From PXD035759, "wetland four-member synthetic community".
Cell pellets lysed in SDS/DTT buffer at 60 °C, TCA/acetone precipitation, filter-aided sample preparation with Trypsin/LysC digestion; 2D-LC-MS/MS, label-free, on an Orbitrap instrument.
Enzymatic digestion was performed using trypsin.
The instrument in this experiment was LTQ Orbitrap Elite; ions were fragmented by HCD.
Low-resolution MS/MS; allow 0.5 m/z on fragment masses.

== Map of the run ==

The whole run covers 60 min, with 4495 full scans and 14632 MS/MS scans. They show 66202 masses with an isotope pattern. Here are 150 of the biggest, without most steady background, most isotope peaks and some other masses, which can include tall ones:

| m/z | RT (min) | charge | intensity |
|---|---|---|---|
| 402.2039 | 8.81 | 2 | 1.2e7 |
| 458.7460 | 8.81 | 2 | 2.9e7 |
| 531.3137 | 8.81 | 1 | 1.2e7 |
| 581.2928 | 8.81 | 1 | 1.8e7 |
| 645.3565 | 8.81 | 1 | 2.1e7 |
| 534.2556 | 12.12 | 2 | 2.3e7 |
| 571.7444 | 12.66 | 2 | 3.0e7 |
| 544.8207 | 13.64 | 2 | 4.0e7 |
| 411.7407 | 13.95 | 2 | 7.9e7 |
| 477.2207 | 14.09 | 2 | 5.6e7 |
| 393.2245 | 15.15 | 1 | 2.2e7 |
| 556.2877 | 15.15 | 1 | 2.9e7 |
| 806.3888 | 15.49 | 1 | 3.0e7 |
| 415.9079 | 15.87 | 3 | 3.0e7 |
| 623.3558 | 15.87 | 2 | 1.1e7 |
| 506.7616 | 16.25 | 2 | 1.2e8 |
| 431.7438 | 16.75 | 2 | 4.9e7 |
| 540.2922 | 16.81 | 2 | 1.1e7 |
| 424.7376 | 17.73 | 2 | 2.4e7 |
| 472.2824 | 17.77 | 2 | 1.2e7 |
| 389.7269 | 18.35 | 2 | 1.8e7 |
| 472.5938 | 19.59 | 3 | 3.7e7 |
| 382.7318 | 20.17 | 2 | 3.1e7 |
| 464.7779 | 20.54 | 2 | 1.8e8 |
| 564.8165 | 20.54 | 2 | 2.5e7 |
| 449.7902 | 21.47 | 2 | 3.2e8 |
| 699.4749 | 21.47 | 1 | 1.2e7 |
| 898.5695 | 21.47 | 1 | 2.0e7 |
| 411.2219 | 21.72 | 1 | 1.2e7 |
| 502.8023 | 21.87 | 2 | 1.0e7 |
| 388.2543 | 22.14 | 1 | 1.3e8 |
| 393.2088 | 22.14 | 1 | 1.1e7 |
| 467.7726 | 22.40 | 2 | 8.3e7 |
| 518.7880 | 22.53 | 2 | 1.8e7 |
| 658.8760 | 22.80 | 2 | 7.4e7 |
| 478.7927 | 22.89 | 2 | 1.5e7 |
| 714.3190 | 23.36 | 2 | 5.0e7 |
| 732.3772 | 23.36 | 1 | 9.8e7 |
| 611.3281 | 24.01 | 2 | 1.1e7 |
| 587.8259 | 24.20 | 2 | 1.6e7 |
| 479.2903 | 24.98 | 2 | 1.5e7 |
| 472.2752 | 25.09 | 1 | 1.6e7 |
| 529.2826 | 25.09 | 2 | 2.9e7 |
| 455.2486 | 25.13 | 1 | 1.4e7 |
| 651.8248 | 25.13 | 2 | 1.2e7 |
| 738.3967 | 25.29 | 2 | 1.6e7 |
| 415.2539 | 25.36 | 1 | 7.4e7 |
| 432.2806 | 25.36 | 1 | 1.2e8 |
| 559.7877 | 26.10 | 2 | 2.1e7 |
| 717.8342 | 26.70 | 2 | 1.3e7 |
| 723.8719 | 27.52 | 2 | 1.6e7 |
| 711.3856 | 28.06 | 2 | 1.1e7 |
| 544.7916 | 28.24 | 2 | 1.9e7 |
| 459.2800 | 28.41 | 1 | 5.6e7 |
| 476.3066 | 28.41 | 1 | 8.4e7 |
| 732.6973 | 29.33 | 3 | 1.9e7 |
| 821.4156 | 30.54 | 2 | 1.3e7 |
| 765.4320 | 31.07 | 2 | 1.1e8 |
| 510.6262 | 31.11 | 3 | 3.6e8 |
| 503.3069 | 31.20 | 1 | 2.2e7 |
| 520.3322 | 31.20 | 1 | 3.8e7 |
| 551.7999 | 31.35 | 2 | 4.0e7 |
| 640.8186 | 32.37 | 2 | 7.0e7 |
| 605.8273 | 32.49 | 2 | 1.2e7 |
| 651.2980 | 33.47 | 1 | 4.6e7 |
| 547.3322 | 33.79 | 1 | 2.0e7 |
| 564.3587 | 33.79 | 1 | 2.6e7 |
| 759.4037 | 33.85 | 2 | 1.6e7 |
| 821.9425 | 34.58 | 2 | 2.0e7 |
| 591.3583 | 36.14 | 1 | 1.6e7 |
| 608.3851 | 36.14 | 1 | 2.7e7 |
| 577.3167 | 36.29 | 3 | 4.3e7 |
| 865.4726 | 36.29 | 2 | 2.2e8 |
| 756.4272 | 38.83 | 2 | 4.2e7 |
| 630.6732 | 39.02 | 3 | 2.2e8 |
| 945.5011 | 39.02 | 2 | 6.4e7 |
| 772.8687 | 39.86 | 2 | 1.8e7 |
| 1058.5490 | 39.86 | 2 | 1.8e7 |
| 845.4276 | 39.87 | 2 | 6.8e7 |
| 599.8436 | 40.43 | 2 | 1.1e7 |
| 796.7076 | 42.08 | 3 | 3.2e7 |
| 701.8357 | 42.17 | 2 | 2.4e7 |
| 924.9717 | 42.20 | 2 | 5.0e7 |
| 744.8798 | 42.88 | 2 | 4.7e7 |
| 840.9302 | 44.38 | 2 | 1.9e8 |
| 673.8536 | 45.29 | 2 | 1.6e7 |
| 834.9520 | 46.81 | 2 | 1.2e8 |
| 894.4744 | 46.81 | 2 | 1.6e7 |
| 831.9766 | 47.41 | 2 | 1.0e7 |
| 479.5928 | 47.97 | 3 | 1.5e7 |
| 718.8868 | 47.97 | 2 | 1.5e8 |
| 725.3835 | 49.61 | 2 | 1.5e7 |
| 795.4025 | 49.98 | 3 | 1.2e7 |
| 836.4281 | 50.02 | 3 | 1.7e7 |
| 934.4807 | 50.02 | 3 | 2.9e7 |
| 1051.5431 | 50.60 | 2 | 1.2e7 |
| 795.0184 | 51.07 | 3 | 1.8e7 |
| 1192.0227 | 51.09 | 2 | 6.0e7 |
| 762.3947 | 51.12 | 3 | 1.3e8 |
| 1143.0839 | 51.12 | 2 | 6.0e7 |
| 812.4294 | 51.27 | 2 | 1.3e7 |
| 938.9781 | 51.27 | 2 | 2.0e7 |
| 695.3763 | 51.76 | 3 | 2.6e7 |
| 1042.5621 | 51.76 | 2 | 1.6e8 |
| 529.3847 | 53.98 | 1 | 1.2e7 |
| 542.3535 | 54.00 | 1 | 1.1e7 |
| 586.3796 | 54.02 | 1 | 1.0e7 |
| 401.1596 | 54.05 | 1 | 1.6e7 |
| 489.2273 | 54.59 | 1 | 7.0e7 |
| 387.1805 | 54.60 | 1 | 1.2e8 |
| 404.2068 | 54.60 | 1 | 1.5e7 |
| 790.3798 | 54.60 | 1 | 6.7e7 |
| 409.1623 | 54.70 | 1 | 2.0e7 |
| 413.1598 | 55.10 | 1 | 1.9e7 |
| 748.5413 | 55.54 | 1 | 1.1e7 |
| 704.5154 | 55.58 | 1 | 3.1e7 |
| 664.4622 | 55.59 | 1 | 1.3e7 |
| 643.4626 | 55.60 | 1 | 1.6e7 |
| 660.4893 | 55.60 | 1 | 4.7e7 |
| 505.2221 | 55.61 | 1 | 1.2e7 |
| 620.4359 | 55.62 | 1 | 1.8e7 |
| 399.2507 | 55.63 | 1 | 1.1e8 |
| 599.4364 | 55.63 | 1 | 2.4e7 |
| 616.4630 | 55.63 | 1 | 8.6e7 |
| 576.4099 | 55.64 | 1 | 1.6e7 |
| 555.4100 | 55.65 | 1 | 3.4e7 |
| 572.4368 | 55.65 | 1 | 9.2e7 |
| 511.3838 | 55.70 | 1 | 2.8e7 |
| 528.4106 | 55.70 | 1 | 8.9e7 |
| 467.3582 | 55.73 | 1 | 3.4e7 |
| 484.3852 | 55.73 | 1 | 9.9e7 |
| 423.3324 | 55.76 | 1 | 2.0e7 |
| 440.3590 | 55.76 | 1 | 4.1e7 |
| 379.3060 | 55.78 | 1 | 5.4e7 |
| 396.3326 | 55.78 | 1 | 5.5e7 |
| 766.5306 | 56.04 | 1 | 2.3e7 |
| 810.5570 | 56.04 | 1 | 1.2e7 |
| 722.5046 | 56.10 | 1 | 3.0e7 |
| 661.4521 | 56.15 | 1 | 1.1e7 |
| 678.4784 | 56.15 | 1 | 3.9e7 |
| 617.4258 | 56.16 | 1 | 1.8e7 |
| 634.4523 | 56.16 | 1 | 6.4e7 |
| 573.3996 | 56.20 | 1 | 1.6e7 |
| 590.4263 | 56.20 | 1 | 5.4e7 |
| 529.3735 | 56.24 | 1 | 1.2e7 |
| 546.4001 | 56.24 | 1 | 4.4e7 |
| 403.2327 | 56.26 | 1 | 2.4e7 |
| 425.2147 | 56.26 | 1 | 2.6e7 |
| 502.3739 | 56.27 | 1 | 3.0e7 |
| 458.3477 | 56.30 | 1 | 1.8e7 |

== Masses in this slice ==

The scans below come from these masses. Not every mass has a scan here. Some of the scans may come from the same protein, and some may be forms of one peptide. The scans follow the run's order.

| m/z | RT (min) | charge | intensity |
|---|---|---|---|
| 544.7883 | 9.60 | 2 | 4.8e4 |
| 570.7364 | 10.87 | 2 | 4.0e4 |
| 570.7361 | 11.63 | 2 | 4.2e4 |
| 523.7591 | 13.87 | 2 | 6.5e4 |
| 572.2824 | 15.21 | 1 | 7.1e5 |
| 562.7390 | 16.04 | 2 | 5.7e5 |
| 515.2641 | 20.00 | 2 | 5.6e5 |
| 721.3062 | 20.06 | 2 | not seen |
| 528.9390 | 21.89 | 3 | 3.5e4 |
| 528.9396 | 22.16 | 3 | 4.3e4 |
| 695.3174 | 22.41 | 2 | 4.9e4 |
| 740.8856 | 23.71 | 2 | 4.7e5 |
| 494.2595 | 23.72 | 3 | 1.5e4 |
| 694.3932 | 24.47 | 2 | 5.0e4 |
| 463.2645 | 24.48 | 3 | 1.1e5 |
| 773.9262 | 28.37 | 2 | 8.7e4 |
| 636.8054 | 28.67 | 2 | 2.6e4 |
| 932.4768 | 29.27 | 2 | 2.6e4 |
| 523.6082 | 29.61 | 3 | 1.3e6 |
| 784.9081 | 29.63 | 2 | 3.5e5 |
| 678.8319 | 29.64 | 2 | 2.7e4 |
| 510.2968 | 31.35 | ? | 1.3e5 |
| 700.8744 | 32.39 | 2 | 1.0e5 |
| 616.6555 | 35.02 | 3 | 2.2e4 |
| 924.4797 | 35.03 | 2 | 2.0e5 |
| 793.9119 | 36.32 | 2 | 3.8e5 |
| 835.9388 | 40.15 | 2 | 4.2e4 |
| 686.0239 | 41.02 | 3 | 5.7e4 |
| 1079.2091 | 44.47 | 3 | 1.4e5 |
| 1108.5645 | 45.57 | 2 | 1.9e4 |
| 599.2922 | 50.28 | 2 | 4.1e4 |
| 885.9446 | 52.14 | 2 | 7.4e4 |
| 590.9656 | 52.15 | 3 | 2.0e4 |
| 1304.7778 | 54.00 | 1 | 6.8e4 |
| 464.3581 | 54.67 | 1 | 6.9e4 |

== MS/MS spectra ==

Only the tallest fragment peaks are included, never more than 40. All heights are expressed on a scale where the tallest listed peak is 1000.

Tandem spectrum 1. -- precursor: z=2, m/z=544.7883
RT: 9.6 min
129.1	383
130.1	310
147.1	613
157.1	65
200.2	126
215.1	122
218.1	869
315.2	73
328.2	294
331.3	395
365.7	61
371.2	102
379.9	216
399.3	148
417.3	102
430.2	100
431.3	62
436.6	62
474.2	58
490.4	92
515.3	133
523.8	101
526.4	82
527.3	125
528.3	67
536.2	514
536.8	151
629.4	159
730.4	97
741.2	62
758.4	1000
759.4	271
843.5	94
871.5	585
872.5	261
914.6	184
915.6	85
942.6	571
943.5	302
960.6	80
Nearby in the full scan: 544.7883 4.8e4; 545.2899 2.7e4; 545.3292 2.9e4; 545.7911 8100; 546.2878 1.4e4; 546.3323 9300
Putative peptide: RTQENELAK, 98%
Source protein: Uncharacterized protein (Ccel_1441, B8I1W9)
Peak labels: 147.1: y1; 218.1: y2; 331.3: y3; 515.3: b4; 629.4: b5; 315.2: b5++; 758.4: b6; 379.9: b6++; 871.5: b7; 942.6: b8; 200.2: y2-H2O; 741.2: b6-NH3; 129.1: a1; 730.4: a6; 843.5: a7; 914.6: a8 or y8-H2O; 536.2: precursor-H2O++; 759.4: b6 isotope; 872.5: b7 isotope; 943.5: b8 isotope

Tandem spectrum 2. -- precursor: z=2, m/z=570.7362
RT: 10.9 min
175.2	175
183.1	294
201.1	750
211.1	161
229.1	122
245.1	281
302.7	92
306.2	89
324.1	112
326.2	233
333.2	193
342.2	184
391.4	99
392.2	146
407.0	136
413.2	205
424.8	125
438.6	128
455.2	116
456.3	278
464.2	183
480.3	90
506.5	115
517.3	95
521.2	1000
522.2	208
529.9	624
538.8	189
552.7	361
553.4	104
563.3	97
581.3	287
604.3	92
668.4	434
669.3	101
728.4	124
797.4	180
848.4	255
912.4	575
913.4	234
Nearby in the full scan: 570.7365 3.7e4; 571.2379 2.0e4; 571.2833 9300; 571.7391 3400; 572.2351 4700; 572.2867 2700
Putative peptide: EVDEM[+15.9949]GGTMR, 99%
Source protein: CTP synthase (pyrG, B8I598)
Peak labels: 175.2: y1; 306.2: y2; 464.2: y4; 521.2: y5; 668.4: y6; 797.4: y7; 912.4: y8; 506.5: y9++; 229.1: b2; 211.1: b2-H2O; 326.2: b3-H2O; 455.2: b4-H2O; 201.1: a2; 522.2: y5 isotope; 669.3: y6 isotope; 913.4: y8 isotope

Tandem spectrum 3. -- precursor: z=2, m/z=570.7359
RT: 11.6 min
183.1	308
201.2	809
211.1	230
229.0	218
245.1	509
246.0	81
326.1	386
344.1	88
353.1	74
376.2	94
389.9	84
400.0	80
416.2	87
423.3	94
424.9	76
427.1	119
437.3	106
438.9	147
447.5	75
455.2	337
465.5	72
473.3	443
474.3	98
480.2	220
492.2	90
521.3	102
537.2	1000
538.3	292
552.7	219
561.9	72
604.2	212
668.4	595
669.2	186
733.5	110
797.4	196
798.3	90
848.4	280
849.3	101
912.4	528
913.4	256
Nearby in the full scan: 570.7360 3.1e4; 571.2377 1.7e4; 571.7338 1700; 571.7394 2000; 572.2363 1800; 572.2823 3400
Same precursor as scan 2. A modification may sit on another residue here, which would move the fragments between the two sites. Recurring here: that scan's b2, y6, y7 and y8.
Putative peptide: EVDEMGGTM[+15.9949]R, 99%
Source protein: CTP synthase (pyrG, B8I598)
Peak labels: 423.3: y3; 480.2: y4; 537.2: y5; 668.4: y6; 797.4: y7; 912.4: y8; 229.0: b2; 344.1: b3; 473.3: b4; 604.2: b5; 211.1: b2-H2O; 326.1: b3-H2O; 455.2: b4-H2O; 201.2: a2; 561.9: precursor-H2O++; 474.3: b4 isotope; 538.3: y5 isotope; 669.2: y6 isotope; 798.3: y7 isotope; 913.4: y8 isotope

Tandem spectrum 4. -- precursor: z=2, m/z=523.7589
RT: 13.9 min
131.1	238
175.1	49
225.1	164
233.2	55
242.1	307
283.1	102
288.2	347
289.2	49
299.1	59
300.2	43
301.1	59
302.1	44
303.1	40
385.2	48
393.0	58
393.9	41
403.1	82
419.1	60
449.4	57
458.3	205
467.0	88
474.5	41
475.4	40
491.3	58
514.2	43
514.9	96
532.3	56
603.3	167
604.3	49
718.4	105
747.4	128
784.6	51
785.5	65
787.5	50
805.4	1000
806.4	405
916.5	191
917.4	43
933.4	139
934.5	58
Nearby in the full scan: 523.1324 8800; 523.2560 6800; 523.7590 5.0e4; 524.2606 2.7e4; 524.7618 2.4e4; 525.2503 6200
Putative peptide: IQSDAEDLR, 99%
Source protein: Uncharacterized protein (Ccel_1441, B8I1W9)
Peak labels: 175.1: y1; 288.2: y2; 532.3: y4; 603.3: y5; 718.4: y6; 805.4: y7; 933.4: y8; 242.1: b2; 385.2: y3-H2O; 787.5: y7-H2O; 916.5: y8-NH3; 458.3: y8-H2O++; 225.1: b2-NH3; 301.1: a3; 403.1: y3 or y7++; 514.9: precursor-H2O++; 604.3: y5 isotope; 806.4: y7 isotope; 917.4: y8-NH3 isotope; 934.5: y8 isotope

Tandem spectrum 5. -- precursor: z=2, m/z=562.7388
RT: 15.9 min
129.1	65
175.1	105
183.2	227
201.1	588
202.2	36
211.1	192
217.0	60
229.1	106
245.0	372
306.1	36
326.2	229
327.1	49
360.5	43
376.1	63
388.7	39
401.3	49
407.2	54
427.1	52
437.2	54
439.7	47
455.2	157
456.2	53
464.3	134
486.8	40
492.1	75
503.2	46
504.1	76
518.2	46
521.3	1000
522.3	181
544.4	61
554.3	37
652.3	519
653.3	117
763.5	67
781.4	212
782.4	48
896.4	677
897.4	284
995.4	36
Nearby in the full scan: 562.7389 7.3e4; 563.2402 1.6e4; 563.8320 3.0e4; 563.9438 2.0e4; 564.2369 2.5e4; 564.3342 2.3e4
Relative to scan 3, the neutral mass is about 15.99 Da lighter. Recurring here: scan 3's b2. Shifted by that mass: scan 3's y3 to 407.2, y4 to 464.3, y5 to 521.3, y6 to 652.3, y7 to 781.4.
Putative peptide: EVDEMGGTMR, 99%
Source protein: CTP synthase (pyrG, B8I598)
Peak labels: 175.1: y1; 306.1: y2; 407.2: y3; 464.3: y4; 521.3: y5; 652.3: y6; 781.4: y7; 896.4: y8; 995.4: y9; 229.1: b2; 503.2: y5-H2O; 763.5: y7-H2O; 439.7: y8-H2O++; 211.1: b2-H2O; 326.2: b3-H2O; 455.2: b4-H2O; 201.1: a2; 522.3: y5 isotope; 653.3: y6 isotope; 782.4: y7 isotope; 897.4: y8 isotope

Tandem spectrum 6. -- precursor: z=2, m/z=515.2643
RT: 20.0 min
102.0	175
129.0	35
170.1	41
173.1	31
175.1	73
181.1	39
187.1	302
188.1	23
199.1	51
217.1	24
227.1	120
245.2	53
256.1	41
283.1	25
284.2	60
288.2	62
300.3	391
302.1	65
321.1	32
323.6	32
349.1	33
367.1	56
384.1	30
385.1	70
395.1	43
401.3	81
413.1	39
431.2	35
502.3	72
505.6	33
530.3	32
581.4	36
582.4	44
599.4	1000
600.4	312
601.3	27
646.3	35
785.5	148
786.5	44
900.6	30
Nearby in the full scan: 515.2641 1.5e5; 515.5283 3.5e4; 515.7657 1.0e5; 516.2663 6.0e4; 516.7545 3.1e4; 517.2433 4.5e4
Putative peptide: EDGEPTLIR, 99%
Source protein: Diaminopimelate decarboxylase (lysA, B8I697)
Peak labels: 175.1: y1; 288.2: y2; 401.3: y3; 502.3: y4; 599.4: y5; 300.3: y5++; 785.5: y7; 900.6: y8; 245.2: b2; 302.1: b3; 431.2: b4; 581.4: y5-H2O; 582.4: y5-NH3; 227.1: b2-H2O; 284.2: b3-H2O; 413.1: b4-H2O; 102.0: a1; 217.1: a2; 600.4: y5 isotope; 786.5: y7 isotope

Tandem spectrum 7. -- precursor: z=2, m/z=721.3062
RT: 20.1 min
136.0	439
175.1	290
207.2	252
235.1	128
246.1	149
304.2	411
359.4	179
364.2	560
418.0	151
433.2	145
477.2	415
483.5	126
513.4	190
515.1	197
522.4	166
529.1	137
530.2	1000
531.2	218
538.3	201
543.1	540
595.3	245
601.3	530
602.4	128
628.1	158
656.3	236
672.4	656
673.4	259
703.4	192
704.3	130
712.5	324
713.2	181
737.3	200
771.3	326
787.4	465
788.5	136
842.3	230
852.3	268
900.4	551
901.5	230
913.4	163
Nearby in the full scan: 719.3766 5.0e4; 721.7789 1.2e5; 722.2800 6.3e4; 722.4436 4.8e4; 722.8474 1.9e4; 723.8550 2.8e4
Putative peptide: no reliable match

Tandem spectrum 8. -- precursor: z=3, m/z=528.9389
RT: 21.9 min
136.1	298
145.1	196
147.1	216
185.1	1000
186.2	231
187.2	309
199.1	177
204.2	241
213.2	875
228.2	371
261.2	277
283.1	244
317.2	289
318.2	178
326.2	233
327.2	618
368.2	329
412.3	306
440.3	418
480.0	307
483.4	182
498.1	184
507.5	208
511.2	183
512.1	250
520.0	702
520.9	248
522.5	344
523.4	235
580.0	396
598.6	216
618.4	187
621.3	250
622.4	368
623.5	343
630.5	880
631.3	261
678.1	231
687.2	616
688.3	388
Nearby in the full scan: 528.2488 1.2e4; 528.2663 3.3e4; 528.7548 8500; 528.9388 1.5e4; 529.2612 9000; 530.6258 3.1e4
Putative peptide: VLITADNAM[+15.9949]EHLNK, 99%
Source protein: Uncharacterized protein (Ccel_1441, B8I1W9)
Peak labels: 147.1: y1; 261.2: y2; 511.2: y4; 580.0: y10++; 630.5: y11++; 687.2: y12++; 213.2: b2; 326.2: b3; 185.1: a2

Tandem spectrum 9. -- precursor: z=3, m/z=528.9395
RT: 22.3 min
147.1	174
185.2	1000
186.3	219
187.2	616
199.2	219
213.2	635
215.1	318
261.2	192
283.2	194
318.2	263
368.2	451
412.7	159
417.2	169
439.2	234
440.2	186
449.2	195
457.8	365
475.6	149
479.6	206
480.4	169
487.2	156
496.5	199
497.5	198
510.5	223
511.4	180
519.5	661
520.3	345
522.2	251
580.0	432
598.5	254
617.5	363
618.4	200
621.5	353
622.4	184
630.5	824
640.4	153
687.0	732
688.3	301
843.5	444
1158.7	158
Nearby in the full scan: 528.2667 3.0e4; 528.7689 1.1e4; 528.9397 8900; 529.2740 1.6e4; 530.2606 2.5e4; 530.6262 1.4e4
Same precursor as scan 8 and at about the same time. The peaks in common include scan 8's b2, y1, y2, y10++, y11++ and y12++.
Putative peptide: VLITADNAM[+15.9949]EHLNK, 99%
Source protein: Uncharacterized protein (Ccel_1441, B8I1W9)
Peak labels: 147.1: y1; 261.2: y2; 640.4: y5; 487.2: y8++; 1158.7: y10; 580.0: y10++; 630.5: y11++; 687.0: y12++; 213.2: b2; 185.2: a2

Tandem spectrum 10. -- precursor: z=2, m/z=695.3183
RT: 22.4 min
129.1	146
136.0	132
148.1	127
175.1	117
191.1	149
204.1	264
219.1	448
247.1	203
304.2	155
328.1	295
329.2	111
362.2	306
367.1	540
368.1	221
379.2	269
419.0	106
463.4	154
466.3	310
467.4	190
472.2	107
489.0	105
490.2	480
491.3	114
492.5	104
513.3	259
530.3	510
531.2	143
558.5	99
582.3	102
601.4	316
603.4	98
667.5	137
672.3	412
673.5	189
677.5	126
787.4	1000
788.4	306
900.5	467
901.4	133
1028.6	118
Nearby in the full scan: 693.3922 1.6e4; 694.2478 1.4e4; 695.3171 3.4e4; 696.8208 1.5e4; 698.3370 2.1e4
Putative peptide: unknown

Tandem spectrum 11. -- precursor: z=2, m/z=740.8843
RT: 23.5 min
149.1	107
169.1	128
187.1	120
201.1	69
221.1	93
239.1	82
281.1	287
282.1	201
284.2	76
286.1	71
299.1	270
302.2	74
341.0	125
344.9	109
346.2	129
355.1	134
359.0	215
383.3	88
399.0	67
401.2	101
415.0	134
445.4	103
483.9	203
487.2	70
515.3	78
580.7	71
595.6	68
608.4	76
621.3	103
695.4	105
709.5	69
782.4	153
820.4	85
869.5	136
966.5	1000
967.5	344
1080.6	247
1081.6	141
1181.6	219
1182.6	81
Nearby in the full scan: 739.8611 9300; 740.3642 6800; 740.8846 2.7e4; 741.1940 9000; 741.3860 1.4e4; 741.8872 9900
Putative peptide: VSLTNPSSSYVAQK, 99%
Source protein: Fibronectin, type III (Ccel_0276, B8I583)
Peak labels: 346.2: y3; 445.4: y4; 608.4: y5; 695.4: y6; 782.4: y7; 869.5: y8; 966.5: y9; 483.9: y9++; 1080.6: y10; 1181.6: y11; 187.1: b2; 401.2: b4; 515.3: b5; 169.1: b2-H2O; 383.3: b4-H2O; 967.5: y9 isotope; 1081.6: y10 isotope; 1182.6: y11 isotope

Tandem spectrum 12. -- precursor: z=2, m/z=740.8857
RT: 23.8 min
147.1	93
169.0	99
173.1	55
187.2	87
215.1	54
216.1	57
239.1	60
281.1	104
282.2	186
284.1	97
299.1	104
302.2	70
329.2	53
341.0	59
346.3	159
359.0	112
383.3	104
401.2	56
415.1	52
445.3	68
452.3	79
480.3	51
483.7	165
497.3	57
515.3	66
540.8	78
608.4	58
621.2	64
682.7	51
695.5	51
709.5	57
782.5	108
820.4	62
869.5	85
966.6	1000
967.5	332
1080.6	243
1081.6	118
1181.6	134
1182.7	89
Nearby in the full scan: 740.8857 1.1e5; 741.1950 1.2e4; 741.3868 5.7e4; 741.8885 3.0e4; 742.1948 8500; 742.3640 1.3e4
Same precursor as scan 11 and at about the same time. Shared peaks include scan 11's y5, y6, y7, y8, y9, y9++, y10 and y11.
Putative peptide: VSLTNPSSSYVAQK, 99%
Source protein: Fibronectin, type III (Ccel_0276, B8I583)
Peak labels: 147.1: y1; 346.3: y3; 445.3: y4; 608.4: y5; 695.5: y6; 782.5: y7; 869.5: y8; 966.6: y9; 483.7: y9++; 1080.6: y10; 540.8: y10++; 1181.6: y11; 187.2: b2; 401.2: b4; 515.3: b5; 329.2: y3-NH3; 169.0: b2-H2O; 282.2: b3-H2O; 383.3: b4-H2O; 497.3: b5-H2O; 967.5: y9 isotope; 1081.6: y10 isotope; 1182.7: y11 isotope

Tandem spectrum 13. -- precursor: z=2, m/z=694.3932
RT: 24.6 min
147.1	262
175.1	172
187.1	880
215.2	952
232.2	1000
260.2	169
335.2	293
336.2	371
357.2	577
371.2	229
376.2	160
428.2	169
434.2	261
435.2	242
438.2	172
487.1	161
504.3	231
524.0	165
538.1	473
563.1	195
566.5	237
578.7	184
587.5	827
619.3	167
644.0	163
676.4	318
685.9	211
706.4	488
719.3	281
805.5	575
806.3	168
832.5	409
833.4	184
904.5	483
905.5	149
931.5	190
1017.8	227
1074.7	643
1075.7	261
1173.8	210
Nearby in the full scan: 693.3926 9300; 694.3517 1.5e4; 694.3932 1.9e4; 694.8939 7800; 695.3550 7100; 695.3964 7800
Putative peptide: TLVGIVVSDKNDK, 99%
Source protein: Small ribosomal subunit protein uS17 (rpsQ, Q72CH1, Nitratidesulfovibrio vulgaris)
Peak labels: 147.1: y1; 376.2: y3; 504.3: y4; 619.3: y5; 706.4: y6; 805.5: y7; 904.5: y8; 1017.8: y9; 1074.7: y10; 538.1: y10++; 1173.8: y11; 587.5: y11++; 644.0: y12++; 215.2: b2; 371.2: b4; 187.1: a2; 806.3: y7 isotope; 905.5: y8 isotope; 1075.7: y10 isotope

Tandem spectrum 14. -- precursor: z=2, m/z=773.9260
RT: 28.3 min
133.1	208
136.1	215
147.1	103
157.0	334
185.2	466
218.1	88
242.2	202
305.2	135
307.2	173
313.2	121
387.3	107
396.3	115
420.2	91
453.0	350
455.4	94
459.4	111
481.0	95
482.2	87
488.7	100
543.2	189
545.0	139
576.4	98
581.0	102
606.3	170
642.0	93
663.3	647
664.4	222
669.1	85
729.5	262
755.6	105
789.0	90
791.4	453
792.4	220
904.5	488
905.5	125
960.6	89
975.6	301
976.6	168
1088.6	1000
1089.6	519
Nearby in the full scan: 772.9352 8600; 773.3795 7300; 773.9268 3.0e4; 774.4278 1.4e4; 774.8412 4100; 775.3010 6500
Putative peptide: no confident match

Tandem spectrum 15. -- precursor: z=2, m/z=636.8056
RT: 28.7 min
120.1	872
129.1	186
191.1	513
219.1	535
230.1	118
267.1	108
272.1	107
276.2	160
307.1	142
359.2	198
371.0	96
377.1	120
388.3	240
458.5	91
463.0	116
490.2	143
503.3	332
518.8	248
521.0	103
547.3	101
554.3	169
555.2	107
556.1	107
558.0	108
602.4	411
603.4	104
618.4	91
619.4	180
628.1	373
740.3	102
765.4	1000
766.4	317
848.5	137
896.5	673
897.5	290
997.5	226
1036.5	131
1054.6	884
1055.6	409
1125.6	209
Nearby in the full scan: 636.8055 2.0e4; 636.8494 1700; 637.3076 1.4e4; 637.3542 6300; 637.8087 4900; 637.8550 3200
Putative peptide: unknown

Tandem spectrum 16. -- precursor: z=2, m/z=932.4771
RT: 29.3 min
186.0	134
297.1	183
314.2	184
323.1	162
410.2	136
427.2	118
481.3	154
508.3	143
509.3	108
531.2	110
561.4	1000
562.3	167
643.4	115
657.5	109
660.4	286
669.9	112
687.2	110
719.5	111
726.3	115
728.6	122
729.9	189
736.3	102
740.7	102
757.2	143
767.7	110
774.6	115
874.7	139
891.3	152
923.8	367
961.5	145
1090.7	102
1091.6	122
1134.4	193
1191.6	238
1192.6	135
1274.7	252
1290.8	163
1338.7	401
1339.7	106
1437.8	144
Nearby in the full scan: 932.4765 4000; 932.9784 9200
Putative peptide: QGQLVM[+15.9949]TESTIVPTTSR, 99%
Source protein: Nucleotide sugar dehydrogenase (Ccel_2807, B8I7N0)
Peak labels: 561.4: y5; 660.4: y6; 874.7: y8; 961.5: y9; 481.3: y9++; 1090.7: y10; 1191.6: y11; 1338.7: y12; 669.9: y12++; 1437.8: y13; 719.5: y13++; 186.0: b2; 314.2: b3; 427.2: b4; 774.6: b7; 1091.6: b10; 643.4: y6-NH3; 297.1: b3-NH3; 410.2: b4-NH3; 508.3: b5-H2O; 923.8: precursor-H2O++; 562.3: y5 isotope; 1192.6: y11 isotope; 1339.7: y12 isotope

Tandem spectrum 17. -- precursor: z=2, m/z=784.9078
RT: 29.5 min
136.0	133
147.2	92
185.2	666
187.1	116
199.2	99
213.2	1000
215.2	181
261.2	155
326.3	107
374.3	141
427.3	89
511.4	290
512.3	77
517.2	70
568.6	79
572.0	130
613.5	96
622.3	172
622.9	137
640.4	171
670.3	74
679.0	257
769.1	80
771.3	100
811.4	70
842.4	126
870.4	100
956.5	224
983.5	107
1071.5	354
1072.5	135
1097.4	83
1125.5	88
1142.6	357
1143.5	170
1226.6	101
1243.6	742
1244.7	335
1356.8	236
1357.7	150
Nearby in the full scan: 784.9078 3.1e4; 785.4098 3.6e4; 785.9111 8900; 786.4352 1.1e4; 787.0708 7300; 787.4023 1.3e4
Relative to scan 8, the neutral mass is about 15.99 Da lighter. The peaks in common include that scan's b2, b3, y1, y2 and y4. Moved by the same mass, divided by the ion's charge: scan 8's y10++ to 572.0, y12++ to 679.0.
Putative peptide: VLITADNAMEHLNK, 99%
Source protein: Uncharacterized protein (Ccel_1441, B8I1W9)
Peak labels: 147.2: y1; 261.2: y2; 374.3: y3; 511.4: y4; 640.4: y5; 771.3: y6; 842.4: y7; 956.5: y8; 1071.5: y9; 1142.6: y10; 572.0: y10++; 1243.6: y11; 1356.8: y12; 679.0: y12++; 213.2: b2; 326.3: b3; 427.3: b4; 1125.5: y10-NH3; 1226.6: y11-NH3; 185.2: a2; 613.5: b6 or y11-H2O++; 622.3: y11++ or y5-H2O; 512.3: y4 isotope; 1072.5: y9 isotope; 1143.5: y10 isotope; 1244.7: y11 isotope; 1357.7: y12 isotope

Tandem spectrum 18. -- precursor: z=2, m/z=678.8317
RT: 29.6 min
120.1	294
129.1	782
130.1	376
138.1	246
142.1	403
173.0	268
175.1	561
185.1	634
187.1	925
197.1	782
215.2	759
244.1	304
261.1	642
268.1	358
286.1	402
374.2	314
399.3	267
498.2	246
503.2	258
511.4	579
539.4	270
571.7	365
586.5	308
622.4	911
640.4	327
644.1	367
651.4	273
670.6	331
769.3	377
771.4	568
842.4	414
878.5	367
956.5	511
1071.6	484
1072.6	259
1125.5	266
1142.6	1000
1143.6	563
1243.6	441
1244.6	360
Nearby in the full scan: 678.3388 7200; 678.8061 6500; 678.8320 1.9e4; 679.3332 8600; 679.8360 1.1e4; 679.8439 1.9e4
Against scan 17, this peptide measures about 212.15 Da lighter. The two peak together, so the shorter may have broken off the longer in the ion source. Shared peaks include scan 17's y4, y5, y6, y7, y8, y9, y10 and y11. Moved by the same mass: that scan's b4 to 215.2 (b2 here).
Putative peptide: ITADNAMEHLNK, 99%
Source protein: Uncharacterized protein (Ccel_1441, B8I1W9)
Peak labels: 261.1: y2; 374.2: y3; 511.4: y4; 640.4: y5; 771.4: y6; 842.4: y7; 956.5: y8; 1071.6: y9; 1142.6: y10; 1243.6: y11; 622.4: y11++; 215.2: b2; 286.1: b3; 129.1: y1-H2O; 1125.5: y10-NH3; 197.1: b2-H2O; 268.1: b3-H2O; 498.2: b5-NH3; 187.1: a2; 1072.6: y9 isotope; 1143.6: y10 isotope; 1244.6: y11 isotope

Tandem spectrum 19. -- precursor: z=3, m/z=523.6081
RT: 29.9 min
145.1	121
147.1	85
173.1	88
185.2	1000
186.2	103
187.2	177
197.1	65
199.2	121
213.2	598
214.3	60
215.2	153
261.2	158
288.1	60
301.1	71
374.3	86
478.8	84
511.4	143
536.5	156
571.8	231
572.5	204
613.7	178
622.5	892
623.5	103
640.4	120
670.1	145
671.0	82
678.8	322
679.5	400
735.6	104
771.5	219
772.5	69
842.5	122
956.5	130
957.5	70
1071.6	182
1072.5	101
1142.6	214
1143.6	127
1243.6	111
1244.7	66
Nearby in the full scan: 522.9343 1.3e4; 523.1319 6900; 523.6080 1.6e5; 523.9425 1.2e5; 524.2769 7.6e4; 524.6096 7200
The same neutral mass as scan 17, in a different charge state and at about the same time. Recurring here: scan 17's y6, y7, y8, y9, y10, y10++, y11 and y12++.
Putative peptide: VLITADNAMEHLNK, 99%
Source protein: Uncharacterized protein (Ccel_1441, B8I1W9)
Peak labels: 147.1: y1; 261.2: y2; 374.3: y3; 511.4: y4; 640.4: y5; 771.5: y6; 842.5: y7; 956.5: y8; 478.8: y8++; 1071.6: y9; 536.5: y9++; 1142.6: y10; 571.8: y10++; 1243.6: y11; 622.5: y11++; 678.8: y12++; 735.6: y13++; 213.2: b2; 670.1: y12-H2O++; 185.2: a2; 772.5: y6 isotope; 957.5: y8 isotope; 1072.5: y9 isotope; 1143.6: y10 isotope; 1244.7: y11 isotope

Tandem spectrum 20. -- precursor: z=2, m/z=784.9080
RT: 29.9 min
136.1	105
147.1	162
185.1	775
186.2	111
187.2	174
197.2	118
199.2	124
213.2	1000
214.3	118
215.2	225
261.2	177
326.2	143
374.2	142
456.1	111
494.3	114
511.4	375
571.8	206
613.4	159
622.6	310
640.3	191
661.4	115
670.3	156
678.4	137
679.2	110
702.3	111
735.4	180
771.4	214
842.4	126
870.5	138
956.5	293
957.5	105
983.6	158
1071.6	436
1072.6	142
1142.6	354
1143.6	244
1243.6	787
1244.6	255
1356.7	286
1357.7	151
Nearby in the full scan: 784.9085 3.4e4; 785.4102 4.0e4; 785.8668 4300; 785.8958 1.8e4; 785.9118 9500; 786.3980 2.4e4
Same precursor as scan 17 and at about the same time. Shared peaks include scan 17's y6, y7, y8, y9, y10, y10++, y11 and y12.
Putative peptide: VLITADNAMEHLNK, 99%
Source protein: Uncharacterized protein (Ccel_1441, B8I1W9)
Peak labels: 147.1: y1; 261.2: y2; 374.2: y3; 511.4: y4; 640.3: y5; 771.4: y6; 842.4: y7; 956.5: y8; 1071.6: y9; 1142.6: y10; 571.8: y10++; 1243.6: y11; 622.6: y11++; 1356.7: y12; 735.4: y13++; 213.2: b2; 326.2: b3; 613.4: b6; 494.3: y4-NH3; 185.1: a2; 957.5: y8 isotope; 1072.6: y9 isotope; 1143.6: y10 isotope; 1244.6: y11 isotope; 1357.7: y12 isotope

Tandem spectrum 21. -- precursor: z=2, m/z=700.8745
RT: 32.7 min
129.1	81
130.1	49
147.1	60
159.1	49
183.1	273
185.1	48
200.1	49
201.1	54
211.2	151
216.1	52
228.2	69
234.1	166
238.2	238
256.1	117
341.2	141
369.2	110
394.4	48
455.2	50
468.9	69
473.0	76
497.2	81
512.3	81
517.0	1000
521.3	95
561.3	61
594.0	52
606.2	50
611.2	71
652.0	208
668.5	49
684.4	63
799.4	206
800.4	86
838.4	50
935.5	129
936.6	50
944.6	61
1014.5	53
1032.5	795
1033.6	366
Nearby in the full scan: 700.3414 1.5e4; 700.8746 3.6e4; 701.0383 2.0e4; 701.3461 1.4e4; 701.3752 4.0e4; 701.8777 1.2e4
Putative peptide: ASPLPPNLVYDSK, 99%
Source protein: Fibronectin, type III (Ccel_0276, B8I583)
Peak labels: 147.1: y1; 234.1: y2; 512.3: y4; 611.2: y5; 838.4: y7; 935.5: y8; 1032.5: y9; 517.0: y9++; 159.1: b2; 256.1: b3; 369.2: b4; 129.1: y1-H2O; 216.1: y2-H2O; 1014.5: y9-H2O; 238.2: b3-H2O; 228.2: a3; 341.2: a4; 936.6: y8 isotope; 1033.6: y9 isotope

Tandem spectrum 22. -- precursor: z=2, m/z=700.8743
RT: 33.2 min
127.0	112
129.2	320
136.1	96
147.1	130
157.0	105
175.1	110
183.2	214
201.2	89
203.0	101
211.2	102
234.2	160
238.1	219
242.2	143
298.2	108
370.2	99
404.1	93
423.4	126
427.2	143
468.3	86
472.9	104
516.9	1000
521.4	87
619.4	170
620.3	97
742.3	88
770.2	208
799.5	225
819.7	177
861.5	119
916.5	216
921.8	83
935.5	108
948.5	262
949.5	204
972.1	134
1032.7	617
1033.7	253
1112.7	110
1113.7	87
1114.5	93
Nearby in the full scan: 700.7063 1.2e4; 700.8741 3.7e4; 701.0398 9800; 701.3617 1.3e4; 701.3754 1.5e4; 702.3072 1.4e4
The same precursor as scan 21 and at about the same time. Recurring here: that scan's y1, y2, y8, y9 and y9++.
Putative peptide: ASPLPPNLVYDSK, 90%
Source protein: Fibronectin, type III (Ccel_0276, B8I583)
Peak labels: 147.1: y1; 234.2: y2; 935.5: y8; 468.3: y8++; 1032.7: y9; 516.9: y9++; 129.2: y1-H2O; 238.1: b3-H2O; 136.1: Y immonium; 1033.7: y9 isotope

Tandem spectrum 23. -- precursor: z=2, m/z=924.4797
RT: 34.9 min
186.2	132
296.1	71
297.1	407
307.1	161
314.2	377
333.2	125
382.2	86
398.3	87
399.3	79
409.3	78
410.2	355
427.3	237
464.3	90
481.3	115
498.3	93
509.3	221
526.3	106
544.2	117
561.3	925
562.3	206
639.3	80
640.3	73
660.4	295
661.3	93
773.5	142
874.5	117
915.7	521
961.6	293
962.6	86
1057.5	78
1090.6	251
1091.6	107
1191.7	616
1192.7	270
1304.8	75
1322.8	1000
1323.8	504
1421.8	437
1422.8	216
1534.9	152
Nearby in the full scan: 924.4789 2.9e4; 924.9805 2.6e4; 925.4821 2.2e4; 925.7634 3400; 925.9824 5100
Against scan 16, the neutral mass is about 15.99 Da lighter. Recurring here: that scan's b4, y5, y6, y8, y9, y9++, y10 and y11. Moved by the same mass: that scan's y12 to 1322.8, y13 to 1421.8.
Putative peptide: QGQLVMTESTIVPTTSR, 99%
Source protein: Nucleotide sugar dehydrogenase (Ccel_2807, B8I7N0)
Peak labels: 464.3: y4; 561.3: y5; 660.4: y6; 773.5: y7; 874.5: y8; 961.6: y9; 481.3: y9++; 1090.6: y10; 1191.7: y11; 1322.8: y12; 1421.8: y13; 1534.9: y14; 186.2: b2; 314.2: b3; 427.3: b4; 526.3: b5; 544.2: y5-NH3; 1304.8: y12-H2O; 296.1: b3-H2O; 297.1: b3-NH3; 409.3: b4-H2O; 410.2: b4-NH3; 509.3: b5-NH3; 639.3: b6-H2O; 1057.5: b10-H2O; 498.3: a5; 915.7: precursor-H2O++; 562.3: y5 isotope; 661.3: y6 isotope; 962.6: y9 isotope; 1091.6: y10 isotope; 1192.7: y11 isotope; 1323.8: y12 isotope; 1422.8: y13 isotope

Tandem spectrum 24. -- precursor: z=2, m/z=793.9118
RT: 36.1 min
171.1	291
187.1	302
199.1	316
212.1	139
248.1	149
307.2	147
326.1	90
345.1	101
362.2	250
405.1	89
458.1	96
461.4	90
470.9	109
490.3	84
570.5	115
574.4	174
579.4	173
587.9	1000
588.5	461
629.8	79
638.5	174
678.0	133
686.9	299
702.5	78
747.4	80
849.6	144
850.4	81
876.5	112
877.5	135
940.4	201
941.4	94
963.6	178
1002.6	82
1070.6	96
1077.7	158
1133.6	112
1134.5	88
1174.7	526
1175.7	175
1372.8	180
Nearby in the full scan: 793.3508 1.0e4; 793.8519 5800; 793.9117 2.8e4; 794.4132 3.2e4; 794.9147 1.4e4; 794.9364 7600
Putative peptide: DVPTPNNFQLVNTK, 99%
Source protein: Fibronectin, type III (Ccel_0276, B8I583)
Peak labels: 248.1: y2; 362.2: y3; 461.4: y4; 574.4: y5; 702.5: y6; 849.6: y7; 963.6: y8; 1077.7: y9; 1174.7: y10; 587.9: y10++; 638.5: y11++; 1372.8: y12; 686.9: y12++; 678.0: y12-H2O++; 187.1: a2; 850.4: y7 isotope; 1175.7: y10 isotope

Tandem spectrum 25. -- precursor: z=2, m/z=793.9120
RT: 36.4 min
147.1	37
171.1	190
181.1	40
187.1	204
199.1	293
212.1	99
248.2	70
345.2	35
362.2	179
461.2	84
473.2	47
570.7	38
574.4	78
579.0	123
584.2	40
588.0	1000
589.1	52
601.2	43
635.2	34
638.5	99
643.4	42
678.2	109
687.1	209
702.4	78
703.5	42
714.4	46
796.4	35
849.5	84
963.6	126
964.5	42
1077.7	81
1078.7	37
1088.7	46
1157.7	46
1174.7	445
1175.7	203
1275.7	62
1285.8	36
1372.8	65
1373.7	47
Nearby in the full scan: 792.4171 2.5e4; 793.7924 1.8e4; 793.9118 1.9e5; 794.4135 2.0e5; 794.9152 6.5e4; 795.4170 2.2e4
Same precursor as scan 24 and at about the same time. Shared peaks include scan 24's y7, y8, y9, y10, y10++, y11++, y12 and y12++.
Putative peptide: DVPTPNNFQLVNTK, 99%
Source protein: Fibronectin, type III (Ccel_0276, B8I583)
Peak labels: 147.1: y1; 248.2: y2; 362.2: y3; 461.2: y4; 574.4: y5; 702.4: y6; 849.5: y7; 963.6: y8; 1077.7: y9; 1174.7: y10; 588.0: y10++; 1275.7: y11; 638.5: y11++; 1372.8: y12; 687.1: y12++; 345.2: y3-NH3; 1157.7: y10-NH3; 579.0: y10-H2O++; 678.2: y12-H2O++; 187.1: a2; 703.5: y6 isotope; 964.5: y8 isotope; 1078.7: y9 isotope; 1175.7: y10 isotope; 1373.7: y12 isotope

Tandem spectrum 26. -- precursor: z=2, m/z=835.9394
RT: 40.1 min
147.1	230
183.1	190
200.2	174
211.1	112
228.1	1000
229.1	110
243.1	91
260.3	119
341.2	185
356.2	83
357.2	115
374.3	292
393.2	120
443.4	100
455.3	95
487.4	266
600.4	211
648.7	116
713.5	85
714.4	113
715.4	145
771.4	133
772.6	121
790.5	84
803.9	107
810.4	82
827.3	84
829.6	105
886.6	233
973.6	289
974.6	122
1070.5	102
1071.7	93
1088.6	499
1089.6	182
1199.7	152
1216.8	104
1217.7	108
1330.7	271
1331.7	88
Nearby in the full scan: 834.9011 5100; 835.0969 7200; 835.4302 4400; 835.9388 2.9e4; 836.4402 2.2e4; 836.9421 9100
Putative peptide: LNLNQDSGNDILNIK, 99%
Source protein: Flagellar hook-length control protein (Ccel_2045, B8I3P8)
Peak labels: 147.1: y1; 260.3: y2; 374.3: y3; 487.4: y4; 600.4: y5; 715.4: y6; 829.6: y7; 886.6: y8; 973.6: y9; 1088.6: y10; 1216.8: y11; 1330.7: y12; 228.1: b2; 341.2: b3; 455.3: b4; 243.1: y2-NH3; 356.2: y3-H2O; 357.2: y3-NH3; 1070.5: y10-H2O; 1199.7: y11-NH3; 713.5: y13-H2O++; 211.1: b2-NH3; 200.2: a2; 974.6: y9 isotope; 1089.6: y10 isotope; 1331.7: y12 isotope

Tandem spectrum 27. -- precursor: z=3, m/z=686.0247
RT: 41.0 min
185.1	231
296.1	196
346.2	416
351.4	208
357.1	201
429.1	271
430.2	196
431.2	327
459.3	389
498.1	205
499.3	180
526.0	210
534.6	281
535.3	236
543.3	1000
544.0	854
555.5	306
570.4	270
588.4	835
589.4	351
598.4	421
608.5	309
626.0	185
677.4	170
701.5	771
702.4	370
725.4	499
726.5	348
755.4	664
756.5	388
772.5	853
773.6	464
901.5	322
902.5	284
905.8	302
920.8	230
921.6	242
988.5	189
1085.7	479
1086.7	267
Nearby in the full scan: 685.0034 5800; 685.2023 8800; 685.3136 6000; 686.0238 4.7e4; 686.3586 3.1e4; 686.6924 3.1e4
Putative peptide: unknown

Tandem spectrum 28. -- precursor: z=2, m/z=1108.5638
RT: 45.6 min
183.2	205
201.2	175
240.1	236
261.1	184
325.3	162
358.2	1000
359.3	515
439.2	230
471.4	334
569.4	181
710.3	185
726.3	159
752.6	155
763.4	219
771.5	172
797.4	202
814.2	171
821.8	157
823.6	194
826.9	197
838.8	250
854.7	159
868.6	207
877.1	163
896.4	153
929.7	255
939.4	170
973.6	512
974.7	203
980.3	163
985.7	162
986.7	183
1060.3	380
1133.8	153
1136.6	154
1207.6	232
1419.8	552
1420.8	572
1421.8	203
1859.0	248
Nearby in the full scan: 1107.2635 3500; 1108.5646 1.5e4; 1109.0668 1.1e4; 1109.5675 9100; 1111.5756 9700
Putative peptide: GTVTPINNPDAYPEYLLPNK, 99%
Source protein: Fibronectin, type III (Ccel_0276, B8I583)
Peak labels: 261.1: y2; 358.2: y3; 471.4: y4; 973.6: y8; 1136.6: y9; 1207.6: y10; 1419.8: y12; 710.3: y12++; 929.7: y16++; 980.3: y17++; 569.4: b6; 797.4: b8; 1859.0: b17; 240.1: b3-H2O; 974.7: y8 isotope; 1420.8: y12 isotope

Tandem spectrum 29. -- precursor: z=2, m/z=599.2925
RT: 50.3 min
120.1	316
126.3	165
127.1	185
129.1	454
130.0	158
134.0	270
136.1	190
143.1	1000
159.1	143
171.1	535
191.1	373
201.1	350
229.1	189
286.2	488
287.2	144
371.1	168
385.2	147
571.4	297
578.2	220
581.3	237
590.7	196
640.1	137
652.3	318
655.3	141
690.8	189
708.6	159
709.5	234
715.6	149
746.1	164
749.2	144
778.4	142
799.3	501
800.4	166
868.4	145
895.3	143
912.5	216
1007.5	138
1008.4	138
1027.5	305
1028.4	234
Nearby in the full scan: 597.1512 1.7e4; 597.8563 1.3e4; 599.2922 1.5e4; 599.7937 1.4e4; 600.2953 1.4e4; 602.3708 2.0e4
Putative peptide: GLDLFKGFEGD, 99%
Source protein: Fibronectin, type III (Ccel_0276, B8I583)
Peak labels: 134.0: y1; 191.1: y2; 652.3: y6; 799.3: y7; 912.5: y8; 1027.5: y9; 171.1: b2; 286.2: b3; 1007.5: b9; 143.1: a2; 120.1: F immonium; 800.4: y7 isotope; 1028.4: y9 isotope

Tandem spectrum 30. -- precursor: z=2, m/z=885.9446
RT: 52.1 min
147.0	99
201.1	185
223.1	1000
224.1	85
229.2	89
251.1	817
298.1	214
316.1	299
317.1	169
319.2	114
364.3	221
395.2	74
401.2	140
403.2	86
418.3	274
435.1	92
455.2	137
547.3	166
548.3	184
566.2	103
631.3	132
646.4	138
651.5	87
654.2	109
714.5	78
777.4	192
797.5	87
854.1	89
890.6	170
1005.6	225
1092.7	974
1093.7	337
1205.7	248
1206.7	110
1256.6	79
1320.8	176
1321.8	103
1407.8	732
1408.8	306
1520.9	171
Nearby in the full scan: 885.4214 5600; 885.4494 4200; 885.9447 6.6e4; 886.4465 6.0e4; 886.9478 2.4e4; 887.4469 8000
Putative peptide: SYISDISDLMVETAVK, 99%
Source protein: Nucleotide sugar dehydrogenase (Ccel_2807, B8I7N0)
Peak labels: 418.3: y4; 547.3: y5; 646.4: y6; 777.4: y7; 890.6: y8; 1005.6: y9; 1092.7: y10; 1205.7: y11; 1320.8: y12; 1407.8: y13; 1520.9: y14; 251.1: b2; 364.3: b3; 566.2: b5; 229.2: y2-NH3; 401.2: y4-NH3; 548.3: b5-H2O; 223.1: a2; 651.5: a6; 1093.7: y10 isotope; 1206.7: y11 isotope; 1321.8: y12 isotope; 1408.8: y13 isotope

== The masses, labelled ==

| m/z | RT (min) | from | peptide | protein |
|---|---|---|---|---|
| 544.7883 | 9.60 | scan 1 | RTQENELAK | Uncharacterized protein (B8I1W9) |
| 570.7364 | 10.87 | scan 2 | EVDEM[+15.9949]GGTMR | pyrG |
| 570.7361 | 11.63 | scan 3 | EVDEMGGTM[+15.9949]R | pyrG |
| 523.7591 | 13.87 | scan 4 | IQSDAEDLR | Uncharacterized protein (B8I1W9) |
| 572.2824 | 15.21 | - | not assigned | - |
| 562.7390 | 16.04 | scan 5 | EVDEMGGTMR | pyrG |
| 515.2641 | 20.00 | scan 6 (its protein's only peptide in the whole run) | EDGEPTLIR | lysA (rests on one peptide) |
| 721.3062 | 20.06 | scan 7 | not assigned | - |
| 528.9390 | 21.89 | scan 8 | VLITADNAM[+15.9949]EHLNK | Uncharacterized protein (B8I1W9) |
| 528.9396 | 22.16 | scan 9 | VLITADNAM[+15.9949]EHLNK | Uncharacterized protein (B8I1W9) |
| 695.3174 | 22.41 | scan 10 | not assigned | - |
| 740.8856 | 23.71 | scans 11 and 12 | VSLTNPSSSYVAQK | Fibronectin, type III (B8I583) |
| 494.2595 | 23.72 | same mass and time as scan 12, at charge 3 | VSLTNPSSSYVAQK | Fibronectin, type III (B8I583) |
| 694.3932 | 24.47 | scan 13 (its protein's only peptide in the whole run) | TLVGIVVSDKNDK | rpsQ (rests on one peptide) |
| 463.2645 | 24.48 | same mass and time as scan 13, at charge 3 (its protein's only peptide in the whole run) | TLVGIVVSDKNDK | rpsQ (rests on one peptide) |
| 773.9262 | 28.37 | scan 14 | not assigned | - |
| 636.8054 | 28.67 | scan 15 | not assigned | - |
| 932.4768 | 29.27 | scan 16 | QGQLVM[+15.9949]TESTIVPTTSR | Nucleotide sugar dehydrogenase (B8I7N0) |
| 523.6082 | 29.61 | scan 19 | VLITADNAMEHLNK | Uncharacterized protein (B8I1W9) |
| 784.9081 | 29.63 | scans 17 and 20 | VLITADNAMEHLNK | Uncharacterized protein (B8I1W9) |
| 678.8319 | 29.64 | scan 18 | ITADNAMEHLNK | Uncharacterized protein (B8I1W9) |
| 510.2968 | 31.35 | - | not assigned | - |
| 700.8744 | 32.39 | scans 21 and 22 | ASPLPPNLVYDSK | Fibronectin, type III (B8I583) |
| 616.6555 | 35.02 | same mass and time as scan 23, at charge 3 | QGQLVMTESTIVPTTSR | Nucleotide sugar dehydrogenase (B8I7N0) |
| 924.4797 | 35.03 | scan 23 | QGQLVMTESTIVPTTSR | Nucleotide sugar dehydrogenase (B8I7N0) |
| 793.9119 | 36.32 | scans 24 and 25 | DVPTPNNFQLVNTK | Fibronectin, type III (B8I583) |
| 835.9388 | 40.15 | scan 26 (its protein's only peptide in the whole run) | LNLNQDSGNDILNIK | Flagellar hook-length control protein (B8I3P8) (rests on one peptide) |
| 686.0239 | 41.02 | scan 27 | not assigned | - |
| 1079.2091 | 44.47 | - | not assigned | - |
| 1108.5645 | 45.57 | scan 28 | GTVTPINNPDAYPEYLLPNK | Fibronectin, type III (B8I583) |
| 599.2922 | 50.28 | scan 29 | GLDLFKGFEGD | Fibronectin, type III (B8I583) |
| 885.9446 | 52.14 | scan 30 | SYISDISDLMVETAVK | Nucleotide sugar dehydrogenase (B8I7N0) |
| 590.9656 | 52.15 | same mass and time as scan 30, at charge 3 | SYISDISDLMVETAVK | Nucleotide sugar dehydrogenase (B8I7N0) |
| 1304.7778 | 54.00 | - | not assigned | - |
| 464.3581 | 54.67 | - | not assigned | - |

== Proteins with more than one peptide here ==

- Scans 1, 4, 8, 9, 17, 18, 19 and 20: 4 peptides of Uncharacterized protein (Ccel_1441, B8I1W9). These scans cover residues 117-125, 169-182 and 266-274 of its 314 residues.
- Scans 11, 12, 21, 22, 24, 25, 28 and 29: 5 peptides of Fibronectin, type III (Ccel_0276, B8I583). These scans cover residues 104-117, 541-571, 612-625 and 865-877 of its 1630 residues.
- Scans 16, 23 and 30: 2 peptides of Nucleotide sugar dehydrogenase (Ccel_2807, B8I7N0). These scans cover residues 54-69 and 120-136 of its 428 residues.